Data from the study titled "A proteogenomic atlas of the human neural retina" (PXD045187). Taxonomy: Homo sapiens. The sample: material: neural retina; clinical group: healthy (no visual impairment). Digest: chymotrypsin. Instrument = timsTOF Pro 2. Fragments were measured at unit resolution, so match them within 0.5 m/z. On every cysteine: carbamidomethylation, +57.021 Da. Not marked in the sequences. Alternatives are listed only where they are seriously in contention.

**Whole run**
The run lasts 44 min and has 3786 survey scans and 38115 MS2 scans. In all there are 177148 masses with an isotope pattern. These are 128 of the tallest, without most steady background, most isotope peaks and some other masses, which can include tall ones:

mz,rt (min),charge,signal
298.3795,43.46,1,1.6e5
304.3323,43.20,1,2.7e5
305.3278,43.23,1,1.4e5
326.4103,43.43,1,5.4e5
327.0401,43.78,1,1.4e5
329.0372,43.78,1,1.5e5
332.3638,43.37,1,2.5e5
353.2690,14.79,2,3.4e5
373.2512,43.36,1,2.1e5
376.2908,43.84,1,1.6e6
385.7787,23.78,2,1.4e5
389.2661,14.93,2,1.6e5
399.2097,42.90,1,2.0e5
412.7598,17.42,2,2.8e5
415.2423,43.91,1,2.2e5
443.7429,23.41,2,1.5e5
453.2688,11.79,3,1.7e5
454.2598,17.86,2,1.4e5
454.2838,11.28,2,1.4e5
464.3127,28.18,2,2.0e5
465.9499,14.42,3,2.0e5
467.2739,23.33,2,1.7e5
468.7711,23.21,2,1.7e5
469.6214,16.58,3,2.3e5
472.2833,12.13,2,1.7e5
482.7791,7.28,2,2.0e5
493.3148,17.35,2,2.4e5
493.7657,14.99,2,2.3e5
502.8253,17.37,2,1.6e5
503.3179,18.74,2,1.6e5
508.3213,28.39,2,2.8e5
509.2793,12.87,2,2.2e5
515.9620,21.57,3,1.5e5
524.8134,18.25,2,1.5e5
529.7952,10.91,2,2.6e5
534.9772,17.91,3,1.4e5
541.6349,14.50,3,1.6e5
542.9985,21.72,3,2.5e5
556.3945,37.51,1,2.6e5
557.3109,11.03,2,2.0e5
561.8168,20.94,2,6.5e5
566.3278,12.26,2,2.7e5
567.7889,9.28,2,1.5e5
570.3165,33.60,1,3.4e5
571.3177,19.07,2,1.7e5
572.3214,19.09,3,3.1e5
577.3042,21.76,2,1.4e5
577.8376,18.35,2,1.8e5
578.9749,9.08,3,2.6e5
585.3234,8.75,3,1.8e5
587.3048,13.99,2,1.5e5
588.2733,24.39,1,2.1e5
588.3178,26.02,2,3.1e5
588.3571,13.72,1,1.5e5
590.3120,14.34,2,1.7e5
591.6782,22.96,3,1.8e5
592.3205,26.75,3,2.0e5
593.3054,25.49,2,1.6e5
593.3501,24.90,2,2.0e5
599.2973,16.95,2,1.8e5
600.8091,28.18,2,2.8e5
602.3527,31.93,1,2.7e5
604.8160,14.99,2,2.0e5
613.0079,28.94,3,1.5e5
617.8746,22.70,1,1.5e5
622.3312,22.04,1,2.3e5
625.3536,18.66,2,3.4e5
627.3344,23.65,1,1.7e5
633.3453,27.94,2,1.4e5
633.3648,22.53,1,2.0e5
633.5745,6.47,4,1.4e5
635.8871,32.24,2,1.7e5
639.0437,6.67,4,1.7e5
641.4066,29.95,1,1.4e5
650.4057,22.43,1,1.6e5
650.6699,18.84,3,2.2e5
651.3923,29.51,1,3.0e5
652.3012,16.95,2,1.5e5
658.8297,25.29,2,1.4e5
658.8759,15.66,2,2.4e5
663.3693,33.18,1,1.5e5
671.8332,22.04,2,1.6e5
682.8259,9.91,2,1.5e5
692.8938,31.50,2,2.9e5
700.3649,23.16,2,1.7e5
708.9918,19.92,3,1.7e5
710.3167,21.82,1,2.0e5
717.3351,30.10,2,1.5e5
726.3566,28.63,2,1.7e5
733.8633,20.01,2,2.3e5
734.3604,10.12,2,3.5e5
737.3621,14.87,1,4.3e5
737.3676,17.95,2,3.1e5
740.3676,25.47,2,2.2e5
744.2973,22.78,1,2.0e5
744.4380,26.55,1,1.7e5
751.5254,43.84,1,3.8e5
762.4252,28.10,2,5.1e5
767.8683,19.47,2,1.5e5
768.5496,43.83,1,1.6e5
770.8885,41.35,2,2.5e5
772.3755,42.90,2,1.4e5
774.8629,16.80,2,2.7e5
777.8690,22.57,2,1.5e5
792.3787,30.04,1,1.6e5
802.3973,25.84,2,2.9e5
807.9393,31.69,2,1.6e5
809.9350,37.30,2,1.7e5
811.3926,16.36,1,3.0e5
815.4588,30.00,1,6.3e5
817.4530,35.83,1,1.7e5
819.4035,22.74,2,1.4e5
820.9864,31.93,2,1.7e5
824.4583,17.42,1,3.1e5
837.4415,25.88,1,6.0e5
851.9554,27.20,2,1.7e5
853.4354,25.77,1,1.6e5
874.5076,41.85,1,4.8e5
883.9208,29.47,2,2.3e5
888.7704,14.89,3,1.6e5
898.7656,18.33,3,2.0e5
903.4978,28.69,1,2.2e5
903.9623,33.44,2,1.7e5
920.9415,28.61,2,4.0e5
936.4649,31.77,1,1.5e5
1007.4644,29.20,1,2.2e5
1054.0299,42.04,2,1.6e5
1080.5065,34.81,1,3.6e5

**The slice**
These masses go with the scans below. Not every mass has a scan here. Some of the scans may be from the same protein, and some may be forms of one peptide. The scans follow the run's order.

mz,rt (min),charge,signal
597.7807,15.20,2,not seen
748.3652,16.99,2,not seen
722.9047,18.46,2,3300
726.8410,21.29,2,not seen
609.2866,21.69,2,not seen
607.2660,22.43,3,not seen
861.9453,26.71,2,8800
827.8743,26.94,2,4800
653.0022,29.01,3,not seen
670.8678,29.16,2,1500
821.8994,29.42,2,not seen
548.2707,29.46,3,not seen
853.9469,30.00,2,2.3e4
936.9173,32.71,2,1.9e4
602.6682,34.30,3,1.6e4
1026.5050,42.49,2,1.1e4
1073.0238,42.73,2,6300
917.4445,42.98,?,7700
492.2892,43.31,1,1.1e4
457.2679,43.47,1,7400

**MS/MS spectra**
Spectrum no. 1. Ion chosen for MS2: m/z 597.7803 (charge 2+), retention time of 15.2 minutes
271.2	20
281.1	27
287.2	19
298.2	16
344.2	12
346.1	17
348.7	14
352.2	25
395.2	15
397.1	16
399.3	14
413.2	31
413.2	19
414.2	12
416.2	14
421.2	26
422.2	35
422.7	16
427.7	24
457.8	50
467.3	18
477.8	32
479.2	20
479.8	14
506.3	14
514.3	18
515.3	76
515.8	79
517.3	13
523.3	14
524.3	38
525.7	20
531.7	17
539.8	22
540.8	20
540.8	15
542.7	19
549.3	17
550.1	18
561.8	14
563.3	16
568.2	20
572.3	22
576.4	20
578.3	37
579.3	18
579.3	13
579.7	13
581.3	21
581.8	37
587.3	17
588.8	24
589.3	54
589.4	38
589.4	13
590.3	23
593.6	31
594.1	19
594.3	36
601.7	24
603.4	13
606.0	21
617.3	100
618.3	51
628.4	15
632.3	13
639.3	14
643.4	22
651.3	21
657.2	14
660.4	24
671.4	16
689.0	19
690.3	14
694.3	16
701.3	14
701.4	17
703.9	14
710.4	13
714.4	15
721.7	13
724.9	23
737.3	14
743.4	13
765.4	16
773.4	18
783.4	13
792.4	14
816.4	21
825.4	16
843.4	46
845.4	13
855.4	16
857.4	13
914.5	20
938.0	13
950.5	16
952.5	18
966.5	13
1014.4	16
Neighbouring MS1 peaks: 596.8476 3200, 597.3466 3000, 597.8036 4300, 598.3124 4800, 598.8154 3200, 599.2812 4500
Explained peaks:
281.1 → y2
352.2 → y3
578.3 → y5
271.2 → b2
399.3 → b3
617.3 → b5
714.4 → b6
843.4 → b7
422.2 → b7^2+
914.5 → b8
457.8 → b8^2+
515.3 → b9^2+
825.4 → b7-H2O
588.8 → parent-H2O^2+
579.3 → y5 isotope
618.3 → b5 isotope
Proposed peptides: {"NRKSMPEADF": 0.99}
Protein: Dihydropteridine reductase (QDPR, P09417)

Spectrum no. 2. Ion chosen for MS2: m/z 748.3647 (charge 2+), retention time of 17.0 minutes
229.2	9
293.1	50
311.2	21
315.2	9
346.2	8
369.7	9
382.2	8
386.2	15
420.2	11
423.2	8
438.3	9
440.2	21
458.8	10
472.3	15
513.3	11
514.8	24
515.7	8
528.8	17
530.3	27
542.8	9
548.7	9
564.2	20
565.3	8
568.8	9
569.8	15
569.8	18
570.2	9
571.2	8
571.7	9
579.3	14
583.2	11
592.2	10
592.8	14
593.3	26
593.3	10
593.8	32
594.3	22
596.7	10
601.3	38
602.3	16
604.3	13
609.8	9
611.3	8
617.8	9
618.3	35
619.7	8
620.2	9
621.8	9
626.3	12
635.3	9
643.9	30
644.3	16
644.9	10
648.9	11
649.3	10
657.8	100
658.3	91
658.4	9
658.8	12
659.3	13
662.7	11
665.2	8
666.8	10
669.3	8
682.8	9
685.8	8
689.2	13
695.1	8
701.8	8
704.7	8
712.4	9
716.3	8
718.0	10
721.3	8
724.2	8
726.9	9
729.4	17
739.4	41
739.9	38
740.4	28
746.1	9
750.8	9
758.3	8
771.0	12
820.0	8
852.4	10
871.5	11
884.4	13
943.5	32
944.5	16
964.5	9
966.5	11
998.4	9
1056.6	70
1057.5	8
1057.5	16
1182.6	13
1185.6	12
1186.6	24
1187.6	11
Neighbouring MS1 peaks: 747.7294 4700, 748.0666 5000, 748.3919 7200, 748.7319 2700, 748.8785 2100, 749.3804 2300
Explained peaks:
311.2 → y2
440.2 → y3
966.5 → y8
315.2 → b3
530.3 → b5
601.3 → b6
729.4 → b7
943.5 → b9
1056.6 → b10
1185.6 → b11
657.8 → b12^2+
293.1 → y2-H2O
513.3 → b5-NH3
712.4 → b7-NH3
739.4 → parent-H2O^2+
602.3 → b6 isotope
944.5 → b9 isotope
1057.5 → b10 isotope
Proposed peptides: {"GKESQAKDVIEEY": 0.99}
Protein: Small ribosomal subunit protein eS12 (RPS12, P25398)

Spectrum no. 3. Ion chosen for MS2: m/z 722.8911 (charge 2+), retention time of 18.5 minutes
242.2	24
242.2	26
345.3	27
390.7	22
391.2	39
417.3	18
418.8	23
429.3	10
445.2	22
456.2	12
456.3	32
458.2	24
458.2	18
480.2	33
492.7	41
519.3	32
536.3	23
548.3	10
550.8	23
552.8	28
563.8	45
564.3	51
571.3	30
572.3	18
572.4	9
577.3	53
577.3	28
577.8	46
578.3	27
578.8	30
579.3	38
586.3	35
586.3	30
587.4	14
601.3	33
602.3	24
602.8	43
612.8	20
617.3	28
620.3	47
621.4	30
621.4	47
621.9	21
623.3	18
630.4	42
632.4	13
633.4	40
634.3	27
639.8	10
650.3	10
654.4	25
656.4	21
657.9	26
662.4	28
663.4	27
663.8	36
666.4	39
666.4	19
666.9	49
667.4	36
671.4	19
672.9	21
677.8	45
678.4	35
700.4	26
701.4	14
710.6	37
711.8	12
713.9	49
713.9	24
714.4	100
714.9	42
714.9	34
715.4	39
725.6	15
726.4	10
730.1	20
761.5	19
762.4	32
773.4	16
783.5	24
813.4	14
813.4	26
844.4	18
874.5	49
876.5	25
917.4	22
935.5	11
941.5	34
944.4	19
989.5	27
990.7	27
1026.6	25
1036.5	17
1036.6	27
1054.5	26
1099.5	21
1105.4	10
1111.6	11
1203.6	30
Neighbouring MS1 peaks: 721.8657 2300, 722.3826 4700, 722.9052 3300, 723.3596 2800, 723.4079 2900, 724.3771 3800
Explained peaks:
391.2 → y3
632.4 → y5
874.5 → y7
989.5 → y8
552.8 → y9^2+
1203.6 → y10
666.4 → y11^2+
242.2 → b2
456.3 → b4
571.3 → b5
813.4 → b7
941.5 → b8
1054.5 → b9
1111.6 → b10
1036.6 → b9-H2O
713.9 → parent-H2O^2+
Proposed peptides: {"IKVDDNKKLGEW": 0.99}
Protein: Small ribosomal subunit protein eS12 (RPS12, P25398)

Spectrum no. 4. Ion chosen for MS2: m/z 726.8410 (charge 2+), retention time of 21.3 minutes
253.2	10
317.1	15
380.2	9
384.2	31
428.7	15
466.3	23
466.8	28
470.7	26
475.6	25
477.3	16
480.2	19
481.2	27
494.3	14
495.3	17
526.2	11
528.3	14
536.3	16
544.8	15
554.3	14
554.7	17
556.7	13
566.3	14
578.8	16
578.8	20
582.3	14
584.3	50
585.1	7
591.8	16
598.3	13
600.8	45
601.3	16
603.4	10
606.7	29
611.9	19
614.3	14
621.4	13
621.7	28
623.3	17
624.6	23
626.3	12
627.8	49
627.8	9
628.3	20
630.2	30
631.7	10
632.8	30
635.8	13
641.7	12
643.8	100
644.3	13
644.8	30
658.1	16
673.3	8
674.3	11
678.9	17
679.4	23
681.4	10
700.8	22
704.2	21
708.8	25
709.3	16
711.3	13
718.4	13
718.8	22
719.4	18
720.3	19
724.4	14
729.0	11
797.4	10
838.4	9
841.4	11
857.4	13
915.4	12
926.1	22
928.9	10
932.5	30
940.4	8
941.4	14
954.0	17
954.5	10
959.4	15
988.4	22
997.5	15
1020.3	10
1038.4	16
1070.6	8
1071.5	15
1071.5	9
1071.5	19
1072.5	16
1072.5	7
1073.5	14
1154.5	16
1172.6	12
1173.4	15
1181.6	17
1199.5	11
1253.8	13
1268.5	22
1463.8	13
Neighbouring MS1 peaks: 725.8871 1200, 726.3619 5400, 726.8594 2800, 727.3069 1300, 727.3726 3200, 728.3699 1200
Explained peaks: nothing assigned
Proposed peptides: not identified

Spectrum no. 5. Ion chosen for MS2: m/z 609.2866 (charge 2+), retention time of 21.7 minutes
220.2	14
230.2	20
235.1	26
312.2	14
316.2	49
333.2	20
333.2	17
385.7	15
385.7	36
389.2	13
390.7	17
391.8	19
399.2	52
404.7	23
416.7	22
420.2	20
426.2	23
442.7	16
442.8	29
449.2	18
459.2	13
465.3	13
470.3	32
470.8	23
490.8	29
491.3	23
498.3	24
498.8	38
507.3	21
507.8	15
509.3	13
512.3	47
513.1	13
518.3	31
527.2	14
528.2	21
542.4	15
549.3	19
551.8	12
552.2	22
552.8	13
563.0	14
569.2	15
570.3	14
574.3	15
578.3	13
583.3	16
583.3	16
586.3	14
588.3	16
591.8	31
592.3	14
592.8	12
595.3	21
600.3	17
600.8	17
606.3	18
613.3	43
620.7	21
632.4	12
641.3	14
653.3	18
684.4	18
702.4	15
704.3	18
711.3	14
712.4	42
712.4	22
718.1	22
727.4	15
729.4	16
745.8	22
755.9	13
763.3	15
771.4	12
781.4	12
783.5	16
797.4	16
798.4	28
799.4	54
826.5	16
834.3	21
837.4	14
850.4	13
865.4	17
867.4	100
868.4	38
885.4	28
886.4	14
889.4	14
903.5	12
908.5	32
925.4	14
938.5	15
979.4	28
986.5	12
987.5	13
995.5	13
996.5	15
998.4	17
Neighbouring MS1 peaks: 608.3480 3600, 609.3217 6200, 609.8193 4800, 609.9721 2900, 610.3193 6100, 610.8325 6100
Explained peaks:
333.2 → y2
420.2 → y3
491.3 → y4
399.2 → b3
512.3 → b4
613.3 → b5
727.4 → b6
798.4 → b7
885.4 → b8
316.2 → y2-NH3
938.5 → y8-H2O
595.3 → b5-H2O
781.4 → b7-NH3
867.4 → b8-H2O
995.5 → b9-H2O
996.5 → b9-NH3
600.3 → parent-H2O^2+
513.1 → b4 isotope
868.4 → b8-H2O isotope
886.4 → b8 isotope
Proposed peptides: {"FNHITNASQW": 0.99}
Protein: Peptidyl-prolyl cis-trans isomerase NIMA-interacting 1 (PIN1, Q13526)

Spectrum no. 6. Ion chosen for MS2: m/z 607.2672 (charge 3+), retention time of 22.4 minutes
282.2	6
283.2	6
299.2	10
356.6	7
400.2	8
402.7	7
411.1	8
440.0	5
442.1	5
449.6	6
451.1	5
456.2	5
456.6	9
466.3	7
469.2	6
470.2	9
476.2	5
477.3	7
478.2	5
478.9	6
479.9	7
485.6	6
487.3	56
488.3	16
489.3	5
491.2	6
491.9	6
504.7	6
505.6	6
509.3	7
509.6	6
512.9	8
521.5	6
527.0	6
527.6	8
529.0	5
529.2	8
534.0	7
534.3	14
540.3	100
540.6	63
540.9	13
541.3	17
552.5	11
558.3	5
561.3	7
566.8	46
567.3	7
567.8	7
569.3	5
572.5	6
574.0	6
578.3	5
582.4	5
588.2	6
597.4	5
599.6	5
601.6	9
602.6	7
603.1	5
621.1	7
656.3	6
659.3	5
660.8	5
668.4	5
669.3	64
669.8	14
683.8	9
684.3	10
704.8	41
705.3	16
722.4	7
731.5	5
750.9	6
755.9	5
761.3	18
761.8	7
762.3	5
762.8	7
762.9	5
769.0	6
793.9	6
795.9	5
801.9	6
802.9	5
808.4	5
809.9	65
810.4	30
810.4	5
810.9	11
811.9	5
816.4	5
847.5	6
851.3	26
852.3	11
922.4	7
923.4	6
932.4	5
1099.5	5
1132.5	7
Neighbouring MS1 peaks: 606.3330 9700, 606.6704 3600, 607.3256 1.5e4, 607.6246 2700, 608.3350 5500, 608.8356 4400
Explained peaks:
487.3 → y4
816.4 → y7
669.3 → y12^2+
704.8 → y13^2+
761.3 → y14^2+
809.9 → y15^2+
540.3 → y15^3+
299.2 → b3
470.2 → y13^3+ or y4-NH3
552.5 → b11^2+ or b16^3+
488.3 → y4 isotope
Proposed peptides: {"SNPLAPDGHDVDDPHSF": 0.99}
Protein: Protein Red (IK, Q13123)

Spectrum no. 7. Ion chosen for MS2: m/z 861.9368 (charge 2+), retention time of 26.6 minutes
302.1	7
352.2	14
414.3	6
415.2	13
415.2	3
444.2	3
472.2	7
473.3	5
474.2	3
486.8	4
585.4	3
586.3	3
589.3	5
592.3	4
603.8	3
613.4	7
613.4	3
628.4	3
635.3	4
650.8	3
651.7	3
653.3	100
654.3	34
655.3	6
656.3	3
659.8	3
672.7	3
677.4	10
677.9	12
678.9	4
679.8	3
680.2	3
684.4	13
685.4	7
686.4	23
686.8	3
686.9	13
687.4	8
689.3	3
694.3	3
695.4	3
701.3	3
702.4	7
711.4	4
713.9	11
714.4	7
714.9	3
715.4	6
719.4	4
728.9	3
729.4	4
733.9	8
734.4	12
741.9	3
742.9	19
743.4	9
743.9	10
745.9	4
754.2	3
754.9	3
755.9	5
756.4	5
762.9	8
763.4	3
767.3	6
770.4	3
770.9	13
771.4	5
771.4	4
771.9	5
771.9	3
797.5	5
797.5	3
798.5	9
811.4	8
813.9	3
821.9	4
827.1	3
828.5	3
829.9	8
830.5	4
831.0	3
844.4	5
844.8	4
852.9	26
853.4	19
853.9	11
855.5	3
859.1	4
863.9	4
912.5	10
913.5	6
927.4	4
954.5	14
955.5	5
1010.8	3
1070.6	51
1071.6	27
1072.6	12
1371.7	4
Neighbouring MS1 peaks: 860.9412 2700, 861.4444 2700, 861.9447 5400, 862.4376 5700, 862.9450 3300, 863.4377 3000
Explained peaks:
352.2 → y3
653.3 → y6
811.4 → y8
414.3 → b5
613.4 → b7
684.4 → b8
797.5 → b9
912.5 → b10
1070.6 → b12
1371.7 → b15
686.4 → b15^2+
742.9 → b16^2+
635.3 → y6-H2O
585.4 → a7
852.9 → parent-H2O^2+
654.3 → y6 isotope
685.4 → b8 isotope
913.5 → b10 isotope
1071.6 → b12 isotope
Proposed peptides: {"TLAGAKAALDGTPGM(+15.99)IGY": 0.95}
Protein: Dihydropteridine reductase (QDPR, P09417)

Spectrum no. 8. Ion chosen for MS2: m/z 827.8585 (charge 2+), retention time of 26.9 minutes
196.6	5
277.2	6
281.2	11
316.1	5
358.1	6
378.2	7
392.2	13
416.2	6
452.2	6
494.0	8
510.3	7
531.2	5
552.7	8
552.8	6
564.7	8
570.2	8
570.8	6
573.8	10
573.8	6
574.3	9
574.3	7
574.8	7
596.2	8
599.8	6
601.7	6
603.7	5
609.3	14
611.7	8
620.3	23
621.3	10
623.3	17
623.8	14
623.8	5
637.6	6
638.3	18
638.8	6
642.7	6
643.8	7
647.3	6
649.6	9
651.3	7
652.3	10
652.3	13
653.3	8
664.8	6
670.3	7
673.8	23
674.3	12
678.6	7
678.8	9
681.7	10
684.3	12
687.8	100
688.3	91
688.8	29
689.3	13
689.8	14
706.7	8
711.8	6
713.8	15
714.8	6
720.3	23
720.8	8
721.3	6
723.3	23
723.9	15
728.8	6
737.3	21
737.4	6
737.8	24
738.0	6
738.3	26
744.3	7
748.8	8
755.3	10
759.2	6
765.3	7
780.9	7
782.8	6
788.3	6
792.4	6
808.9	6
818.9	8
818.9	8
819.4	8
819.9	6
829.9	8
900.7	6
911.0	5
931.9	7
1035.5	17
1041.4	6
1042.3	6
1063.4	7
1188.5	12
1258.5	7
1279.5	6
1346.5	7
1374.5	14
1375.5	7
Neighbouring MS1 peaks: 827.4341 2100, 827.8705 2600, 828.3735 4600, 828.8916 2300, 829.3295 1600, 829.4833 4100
Explained peaks:
281.2 → y2
596.2 → y5
1035.5 → y9
1279.5 → y11
713.8 → y12^2+
620.3 → b5
1188.5 → b10
652.3 → b11^2+
1374.5 → b12
687.8 → b12^2+
737.3 → b13^2+
358.1 → b3-H2O
1041.4 → b9-H2O
818.9 → parent-H2O^2+
621.3 → b5 isotope
1375.5 → b12 isotope
Proposed peptides: {"VEFEDPRDAEDAVY": 0.99}
Protein: Serine/arginine-rich splicing factor 1 (SRSF1, Q07955)

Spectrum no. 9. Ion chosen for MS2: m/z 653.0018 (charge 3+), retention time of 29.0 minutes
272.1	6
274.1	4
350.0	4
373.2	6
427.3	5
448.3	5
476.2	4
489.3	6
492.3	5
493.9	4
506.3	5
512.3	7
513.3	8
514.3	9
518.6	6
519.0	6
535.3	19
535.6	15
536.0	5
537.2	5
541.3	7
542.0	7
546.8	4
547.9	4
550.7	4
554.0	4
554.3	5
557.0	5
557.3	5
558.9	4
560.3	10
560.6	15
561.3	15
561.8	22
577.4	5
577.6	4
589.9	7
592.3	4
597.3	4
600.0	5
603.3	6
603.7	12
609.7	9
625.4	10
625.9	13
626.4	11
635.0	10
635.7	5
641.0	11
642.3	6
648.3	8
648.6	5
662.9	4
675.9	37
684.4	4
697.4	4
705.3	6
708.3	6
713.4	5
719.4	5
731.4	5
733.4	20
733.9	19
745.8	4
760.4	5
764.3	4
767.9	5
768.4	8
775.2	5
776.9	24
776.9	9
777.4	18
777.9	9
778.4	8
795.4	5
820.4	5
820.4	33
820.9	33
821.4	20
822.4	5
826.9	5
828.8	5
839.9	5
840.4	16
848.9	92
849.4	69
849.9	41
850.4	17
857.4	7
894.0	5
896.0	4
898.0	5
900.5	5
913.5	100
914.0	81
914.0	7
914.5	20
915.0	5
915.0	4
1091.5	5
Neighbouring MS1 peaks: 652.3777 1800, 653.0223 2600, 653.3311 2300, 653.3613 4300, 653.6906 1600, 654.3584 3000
Explained peaks:
492.3 → y5
708.3 → y7
513.3 → b5
561.3 → b10^2+
625.4 → b12^2+
675.9 → b13^2+
733.4 → b14^2+
776.9 → b15^2+
820.4 → b16^2+
848.9 → b17^2+
913.5 → b18^2+
609.7 → y12^2+ or b18^3+
Proposed peptides: {"ARGLDPERIIGATDSSGEL": 0.99}
Protein: Chromobox protein homolog 3 (CBX3, Q13185)

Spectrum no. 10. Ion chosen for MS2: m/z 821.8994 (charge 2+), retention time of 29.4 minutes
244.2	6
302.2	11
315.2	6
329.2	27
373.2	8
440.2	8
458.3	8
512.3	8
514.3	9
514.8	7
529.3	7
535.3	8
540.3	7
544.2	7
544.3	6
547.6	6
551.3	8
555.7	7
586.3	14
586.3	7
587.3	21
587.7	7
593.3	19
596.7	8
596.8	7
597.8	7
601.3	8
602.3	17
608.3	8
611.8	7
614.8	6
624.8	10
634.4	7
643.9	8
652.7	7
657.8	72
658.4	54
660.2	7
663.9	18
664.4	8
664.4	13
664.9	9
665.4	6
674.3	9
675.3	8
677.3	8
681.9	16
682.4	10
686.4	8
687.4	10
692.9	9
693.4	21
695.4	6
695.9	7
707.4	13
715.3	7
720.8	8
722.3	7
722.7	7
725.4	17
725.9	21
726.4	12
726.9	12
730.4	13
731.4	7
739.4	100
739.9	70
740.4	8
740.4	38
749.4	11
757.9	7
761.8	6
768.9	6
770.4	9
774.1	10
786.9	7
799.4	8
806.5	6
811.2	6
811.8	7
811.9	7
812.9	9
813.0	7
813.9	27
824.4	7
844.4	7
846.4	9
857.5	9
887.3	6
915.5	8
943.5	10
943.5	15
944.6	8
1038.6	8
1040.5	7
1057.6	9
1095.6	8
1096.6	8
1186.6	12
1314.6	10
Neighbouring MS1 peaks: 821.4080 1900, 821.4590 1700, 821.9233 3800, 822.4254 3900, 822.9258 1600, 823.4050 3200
Relative to scan 2, the neutral mass is about 147.07 Da heavier. The peaks in common include scan 2's b3, b6, b9 and b12^2+. Shifted by that mass: that scan's y2 to 458.3 (y3 here), y3 to 587.3 (y4 here).
Explained peaks:
329.2 → y2
458.3 → y3
587.3 → y4
799.4 → y6
315.2 → b3
601.3 → b6
844.4 → b8
943.5 → b9
1314.6 → b12
657.8 → b12^2+
739.4 → b13^2+
440.2 → y3-H2O
682.4 → y5-H2O
1095.6 → y9-H2O
1096.6 → y9-NH3
512.3 → b5-H2O
1038.6 → b10-H2O
915.5 → a9
812.9 → parent-H2O^2+
944.6 → b9 isotope
Proposed peptides: {"GKESQAKDVIEEYF": 0.99}
Protein: Small ribosomal subunit protein eS12 (RPS12, P25398)

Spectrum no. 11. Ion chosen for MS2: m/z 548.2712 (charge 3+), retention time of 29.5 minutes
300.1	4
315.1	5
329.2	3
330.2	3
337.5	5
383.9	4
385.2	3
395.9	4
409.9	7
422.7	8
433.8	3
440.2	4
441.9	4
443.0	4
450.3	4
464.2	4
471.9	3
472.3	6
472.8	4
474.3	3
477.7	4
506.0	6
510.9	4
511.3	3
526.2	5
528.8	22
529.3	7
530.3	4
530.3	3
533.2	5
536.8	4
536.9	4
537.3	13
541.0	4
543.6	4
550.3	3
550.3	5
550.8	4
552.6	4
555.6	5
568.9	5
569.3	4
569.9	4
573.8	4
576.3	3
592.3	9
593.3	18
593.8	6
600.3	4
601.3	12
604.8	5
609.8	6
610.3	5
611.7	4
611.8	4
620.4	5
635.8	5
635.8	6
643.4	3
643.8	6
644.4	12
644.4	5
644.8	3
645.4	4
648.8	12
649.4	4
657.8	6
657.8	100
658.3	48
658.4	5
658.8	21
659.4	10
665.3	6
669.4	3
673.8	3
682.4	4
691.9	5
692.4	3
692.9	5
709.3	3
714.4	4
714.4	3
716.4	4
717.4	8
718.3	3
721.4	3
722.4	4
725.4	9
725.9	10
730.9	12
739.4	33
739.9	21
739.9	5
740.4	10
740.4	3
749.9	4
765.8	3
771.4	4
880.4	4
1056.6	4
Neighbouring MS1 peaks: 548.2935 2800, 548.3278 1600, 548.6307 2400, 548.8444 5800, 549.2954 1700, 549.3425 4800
The same neutral mass as scan 10, in a different charge state and at about the same time. Shared peaks include that scan's b3, b6, b12^2+, b13^2+ and y2.
Explained peaks:
329.2 → y2
315.1 → b3
601.3 → b6
422.7 → b8^2+
1056.6 → b10
528.8 → b10^2+
593.3 → b11^2+
657.8 → b12^2+
739.4 → b13^2+
648.8 → b12-H2O^2+
Proposed peptides: {"GKESQAKDVIEEYF": 0.99}
Protein: Small ribosomal subunit protein eS12 (RPS12, P25398)

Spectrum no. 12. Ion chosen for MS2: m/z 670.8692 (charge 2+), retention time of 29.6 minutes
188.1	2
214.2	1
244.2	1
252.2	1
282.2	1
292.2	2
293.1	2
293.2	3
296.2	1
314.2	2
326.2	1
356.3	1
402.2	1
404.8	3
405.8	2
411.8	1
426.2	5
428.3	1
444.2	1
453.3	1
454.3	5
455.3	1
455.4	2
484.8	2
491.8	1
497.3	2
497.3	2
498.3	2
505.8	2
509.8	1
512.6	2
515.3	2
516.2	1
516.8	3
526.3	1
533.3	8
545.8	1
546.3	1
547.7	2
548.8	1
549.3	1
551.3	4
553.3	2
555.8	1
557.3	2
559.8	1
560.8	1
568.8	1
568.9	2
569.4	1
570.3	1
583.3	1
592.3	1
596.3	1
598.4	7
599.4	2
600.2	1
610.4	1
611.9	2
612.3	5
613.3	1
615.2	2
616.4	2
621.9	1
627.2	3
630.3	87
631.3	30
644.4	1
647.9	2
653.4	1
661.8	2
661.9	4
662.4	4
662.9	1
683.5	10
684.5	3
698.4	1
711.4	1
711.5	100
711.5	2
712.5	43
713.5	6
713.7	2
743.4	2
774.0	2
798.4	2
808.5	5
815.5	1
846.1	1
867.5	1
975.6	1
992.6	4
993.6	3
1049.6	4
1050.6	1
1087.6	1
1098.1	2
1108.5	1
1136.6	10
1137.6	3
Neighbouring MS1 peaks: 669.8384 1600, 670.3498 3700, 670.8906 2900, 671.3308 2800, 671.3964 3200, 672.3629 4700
Explained peaks:
292.2 → y2
533.3 → y5
630.3 → y6
743.4 → y7
454.3 → b4
598.4 → b6
711.5 → b7
808.5 → b8
404.8 → b8^2+
992.6 → b10
1049.6 → b11
1136.6 → b12
568.9 → b12^2+
612.3 → y6-H2O
683.5 → a7
661.9 → parent-H2O^2+
455.3 → b4 isotope
599.4 → b6 isotope
613.3 → y6-H2O isotope
631.3 → y6 isotope
993.6 → b10 isotope
1050.6 → b11 isotope
1137.6 → b12 isotope
Proposed peptides: {"RVVVSGLPPSGSW": 0.99}
Protein: Serine/arginine-rich splicing factor 1 (SRSF1, Q07955)

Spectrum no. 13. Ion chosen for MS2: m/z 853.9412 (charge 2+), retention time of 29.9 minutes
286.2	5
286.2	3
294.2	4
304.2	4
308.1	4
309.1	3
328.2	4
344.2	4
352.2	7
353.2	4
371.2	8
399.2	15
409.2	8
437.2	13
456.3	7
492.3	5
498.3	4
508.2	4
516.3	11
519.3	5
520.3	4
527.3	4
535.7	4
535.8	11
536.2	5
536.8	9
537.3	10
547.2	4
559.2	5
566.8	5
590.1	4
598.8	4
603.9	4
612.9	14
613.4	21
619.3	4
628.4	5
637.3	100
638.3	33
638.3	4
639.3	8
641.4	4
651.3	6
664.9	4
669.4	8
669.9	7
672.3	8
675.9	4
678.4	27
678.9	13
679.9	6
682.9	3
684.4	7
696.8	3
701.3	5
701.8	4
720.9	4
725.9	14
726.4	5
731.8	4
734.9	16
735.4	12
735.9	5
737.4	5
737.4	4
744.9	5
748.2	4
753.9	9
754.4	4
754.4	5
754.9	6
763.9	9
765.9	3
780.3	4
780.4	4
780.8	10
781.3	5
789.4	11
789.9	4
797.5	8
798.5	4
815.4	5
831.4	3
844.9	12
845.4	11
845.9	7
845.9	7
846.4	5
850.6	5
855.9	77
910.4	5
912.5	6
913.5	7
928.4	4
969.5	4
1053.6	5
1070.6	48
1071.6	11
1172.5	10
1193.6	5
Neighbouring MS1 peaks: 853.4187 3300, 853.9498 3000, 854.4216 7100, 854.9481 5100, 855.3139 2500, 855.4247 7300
Compared with scan 7, this peptide measures about 15.99 Da lighter. Recurring here: scan 7's b7, b8, b9, b10, b12 and y3. Shifted by that mass, divided by the ion's charge: that scan's b15^2+ to 678.4, b16^2+ to 734.9, y6 to 637.3.
Explained peaks:
352.2 → y3
637.3 → y6
910.4 → y9
286.2 → b3
613.4 → b7
684.4 → b8
797.5 → b9
399.2 → b9^2+
912.5 → b10
969.5 → b11
1070.6 → b12
535.8 → b12^2+
612.9 → b14^2+
678.4 → b15^2+
734.9 → b16^2+
619.3 → y6-H2O
780.4 → b9-NH3
1053.6 → b12-NH3
844.9 → parent-H2O^2+
638.3 → y6 isotope
798.5 → b9 isotope
1071.6 → b12 isotope
Proposed peptides: {"TLAGAKAALDGTPGMIGY": 0.99}
Protein: Dihydropteridine reductase (QDPR, P09417)

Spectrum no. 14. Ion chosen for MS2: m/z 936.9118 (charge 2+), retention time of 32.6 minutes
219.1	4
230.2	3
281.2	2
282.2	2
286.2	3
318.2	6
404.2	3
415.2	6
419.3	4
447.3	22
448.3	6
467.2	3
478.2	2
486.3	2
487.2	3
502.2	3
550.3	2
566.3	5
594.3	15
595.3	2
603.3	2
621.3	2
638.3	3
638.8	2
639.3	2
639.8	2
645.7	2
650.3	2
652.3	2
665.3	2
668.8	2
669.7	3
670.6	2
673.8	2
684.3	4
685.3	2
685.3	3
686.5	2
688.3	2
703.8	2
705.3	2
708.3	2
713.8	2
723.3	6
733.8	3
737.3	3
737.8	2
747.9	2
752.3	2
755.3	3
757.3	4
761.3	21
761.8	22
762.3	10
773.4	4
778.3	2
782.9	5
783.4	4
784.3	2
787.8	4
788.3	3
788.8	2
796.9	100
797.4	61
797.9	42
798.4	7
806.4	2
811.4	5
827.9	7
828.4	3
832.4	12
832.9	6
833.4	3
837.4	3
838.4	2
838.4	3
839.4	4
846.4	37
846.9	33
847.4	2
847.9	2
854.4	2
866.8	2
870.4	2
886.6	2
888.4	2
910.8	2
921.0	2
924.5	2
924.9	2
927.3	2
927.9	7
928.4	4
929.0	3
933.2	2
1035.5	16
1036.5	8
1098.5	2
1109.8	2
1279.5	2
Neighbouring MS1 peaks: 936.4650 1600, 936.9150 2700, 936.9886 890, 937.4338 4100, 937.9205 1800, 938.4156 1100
Relative to scan 8, the neutral mass is about 218.11 Da heavier. The peaks in common include scan 8's y2 and y9. Shifted by that mass, divided by the ion's charge: that scan's b11^2+ to 761.3 (b13^2+ here), b12^2+ to 796.9 (b14^2+ here), b13^2+ to 846.4 (b15^2+ here).
Explained peaks:
281.2 → y2
467.2 → y4
1035.5 → y9
219.1 → b2
318.2 → b3
447.3 → b4
594.3 → b5
723.3 → b6
761.3 → b13^2+
796.9 → b14^2+
846.4 → b15^2+
705.3 → b6-H2O
419.3 → a4
566.3 → a5
448.3 → b4 isotope
595.3 → b5 isotope
1036.5 → y9 isotope
Proposed peptides: {"AFVEFEDPRDAEDAVY": 0.99}
Protein: Serine/arginine-rich splicing factor 1 (SRSF1, Q07955)

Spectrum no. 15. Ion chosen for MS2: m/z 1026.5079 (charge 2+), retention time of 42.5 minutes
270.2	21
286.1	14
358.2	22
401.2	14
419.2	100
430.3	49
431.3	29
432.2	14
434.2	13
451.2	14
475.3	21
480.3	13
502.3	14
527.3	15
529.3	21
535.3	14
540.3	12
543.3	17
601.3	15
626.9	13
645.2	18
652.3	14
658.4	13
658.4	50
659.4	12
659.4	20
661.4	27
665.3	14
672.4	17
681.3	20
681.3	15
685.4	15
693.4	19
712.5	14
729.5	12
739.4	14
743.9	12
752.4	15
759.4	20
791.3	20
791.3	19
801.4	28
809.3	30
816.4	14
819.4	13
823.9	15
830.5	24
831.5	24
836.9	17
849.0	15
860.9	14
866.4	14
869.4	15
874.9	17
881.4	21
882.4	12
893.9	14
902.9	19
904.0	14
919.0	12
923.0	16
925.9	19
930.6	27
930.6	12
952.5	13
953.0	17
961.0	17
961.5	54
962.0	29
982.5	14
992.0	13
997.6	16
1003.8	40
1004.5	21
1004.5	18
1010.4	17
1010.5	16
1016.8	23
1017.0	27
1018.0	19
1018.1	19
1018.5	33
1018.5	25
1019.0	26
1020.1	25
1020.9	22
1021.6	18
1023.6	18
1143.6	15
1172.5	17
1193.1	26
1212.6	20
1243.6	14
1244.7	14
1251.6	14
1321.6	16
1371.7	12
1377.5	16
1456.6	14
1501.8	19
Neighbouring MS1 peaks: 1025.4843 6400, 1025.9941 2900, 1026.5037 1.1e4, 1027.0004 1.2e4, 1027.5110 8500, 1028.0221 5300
Explained peaks:
430.3 → y4
529.3 → y5
658.4 → y6
729.5 → y7
830.5 → y8
1172.5 → y11
1243.6 → y12
1371.7 → y13
801.4 → y15^2+
451.2 → b4
681.3 → b6
809.3 → b7
961.5 → b18^2+
712.5 → y7-NH3
286.1 → b3-H2O
791.3 → b7-H2O
1018.5 → parent-NH3^2+
659.4 → y6 isotope
Proposed peptides: {"TDSFTEQADQVTAEVGKLL": 0.99}
Protein: Dihydropteridine reductase (QDPR, P09417)

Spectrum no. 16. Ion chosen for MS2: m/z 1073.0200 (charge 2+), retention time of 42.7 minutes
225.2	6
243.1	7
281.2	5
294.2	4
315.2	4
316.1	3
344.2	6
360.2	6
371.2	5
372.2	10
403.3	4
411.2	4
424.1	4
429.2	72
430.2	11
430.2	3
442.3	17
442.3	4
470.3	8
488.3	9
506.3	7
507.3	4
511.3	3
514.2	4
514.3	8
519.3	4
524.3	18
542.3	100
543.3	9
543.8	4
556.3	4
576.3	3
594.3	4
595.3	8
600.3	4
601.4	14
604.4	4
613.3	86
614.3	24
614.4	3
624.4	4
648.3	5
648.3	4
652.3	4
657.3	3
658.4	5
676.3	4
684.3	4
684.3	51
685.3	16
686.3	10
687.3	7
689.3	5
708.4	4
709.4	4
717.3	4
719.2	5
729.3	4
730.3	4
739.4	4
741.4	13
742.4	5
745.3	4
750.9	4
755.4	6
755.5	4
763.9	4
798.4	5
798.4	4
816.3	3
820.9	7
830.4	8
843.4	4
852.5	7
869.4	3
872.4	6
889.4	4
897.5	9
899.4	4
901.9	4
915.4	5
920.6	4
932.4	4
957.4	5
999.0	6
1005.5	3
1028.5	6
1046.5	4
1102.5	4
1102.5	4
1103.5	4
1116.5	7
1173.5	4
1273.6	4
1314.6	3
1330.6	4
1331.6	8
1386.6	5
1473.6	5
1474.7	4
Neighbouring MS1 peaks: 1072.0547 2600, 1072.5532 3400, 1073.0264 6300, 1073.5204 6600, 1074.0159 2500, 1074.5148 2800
Explained peaks:
360.2 → y3
488.3 → y4
601.4 → y5
243.1 → b2
372.2 → b3
429.2 → b4
542.3 → b5
613.3 → b6
684.3 → b7
741.4 → b8
798.4 → b9
897.5 → b10
470.3 → y4-H2O
755.5 → y7-H2O
225.2 → b2-H2O
411.2 → b4-H2O
524.3 → b5-H2O
595.3 → b6-H2O
344.2 → a3
514.3 → a5
430.2 → b4 isotope
543.3 → b5 isotope
614.3 → b6 isotope
685.3 → b7 isotope
742.4 → b8 isotope
Proposed peptides: {"(+42.01)-AEEGIAAGGVM(+15.99)DVNTALQEVL": 0.99}
Protein: Small ribosomal subunit protein eS12 (RPS12, P25398)

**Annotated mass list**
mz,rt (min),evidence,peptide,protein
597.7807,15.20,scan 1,NRKSMPEADF,QDPR
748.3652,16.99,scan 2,GKESQAKDVIEEY,RPS12
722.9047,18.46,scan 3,IKVDDNKKLGEW,RPS12
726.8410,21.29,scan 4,unknown,-
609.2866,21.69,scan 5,FNHITNASQW,PIN1
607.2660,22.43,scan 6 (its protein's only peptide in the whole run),SNPLAPDGHDVDDPHSF,IK (rests on one peptide)
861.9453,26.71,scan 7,TLAGAKAALDGTPGM(+15.99)IGY,QDPR
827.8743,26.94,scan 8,VEFEDPRDAEDAVY,SRSF1
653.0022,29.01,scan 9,ARGLDPERIIGATDSSGEL,CBX3
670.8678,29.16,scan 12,RVVVSGLPPSGSW,SRSF1
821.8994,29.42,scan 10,GKESQAKDVIEEYF,RPS12
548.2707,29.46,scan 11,GKESQAKDVIEEYF,RPS12
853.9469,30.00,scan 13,TLAGAKAALDGTPGMIGY,QDPR
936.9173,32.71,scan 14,AFVEFEDPRDAEDAVY,SRSF1
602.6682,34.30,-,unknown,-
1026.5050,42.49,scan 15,TDSFTEQADQVTAEVGKLL,QDPR
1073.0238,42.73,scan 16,(+42.01)-AEEGIAAGGVM(+15.99)DVNTALQEVL,RPS12
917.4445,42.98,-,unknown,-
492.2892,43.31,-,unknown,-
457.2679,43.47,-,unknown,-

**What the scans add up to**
- Scans 1, 7, 13 and 15: 3 peptides of Dihydropteridine reductase (QDPR, P09417). These scans cover residues 57-75, 133-150 and 190-199 of its 244 residues.
- Scans 2, 3, 10, 11 and 16: 4 peptides of Small ribosomal subunit protein eS12 (RPS12, P25398). These scans cover residues 2-22, 77-88 and 115-128 of its 132 residues.
- Scans 8, 12 and 14: 3 peptides of Serine/arginine-rich splicing factor 1 (SRSF1, Q07955). These scans cover residues 57-72 and 122-134 of its 248 residues.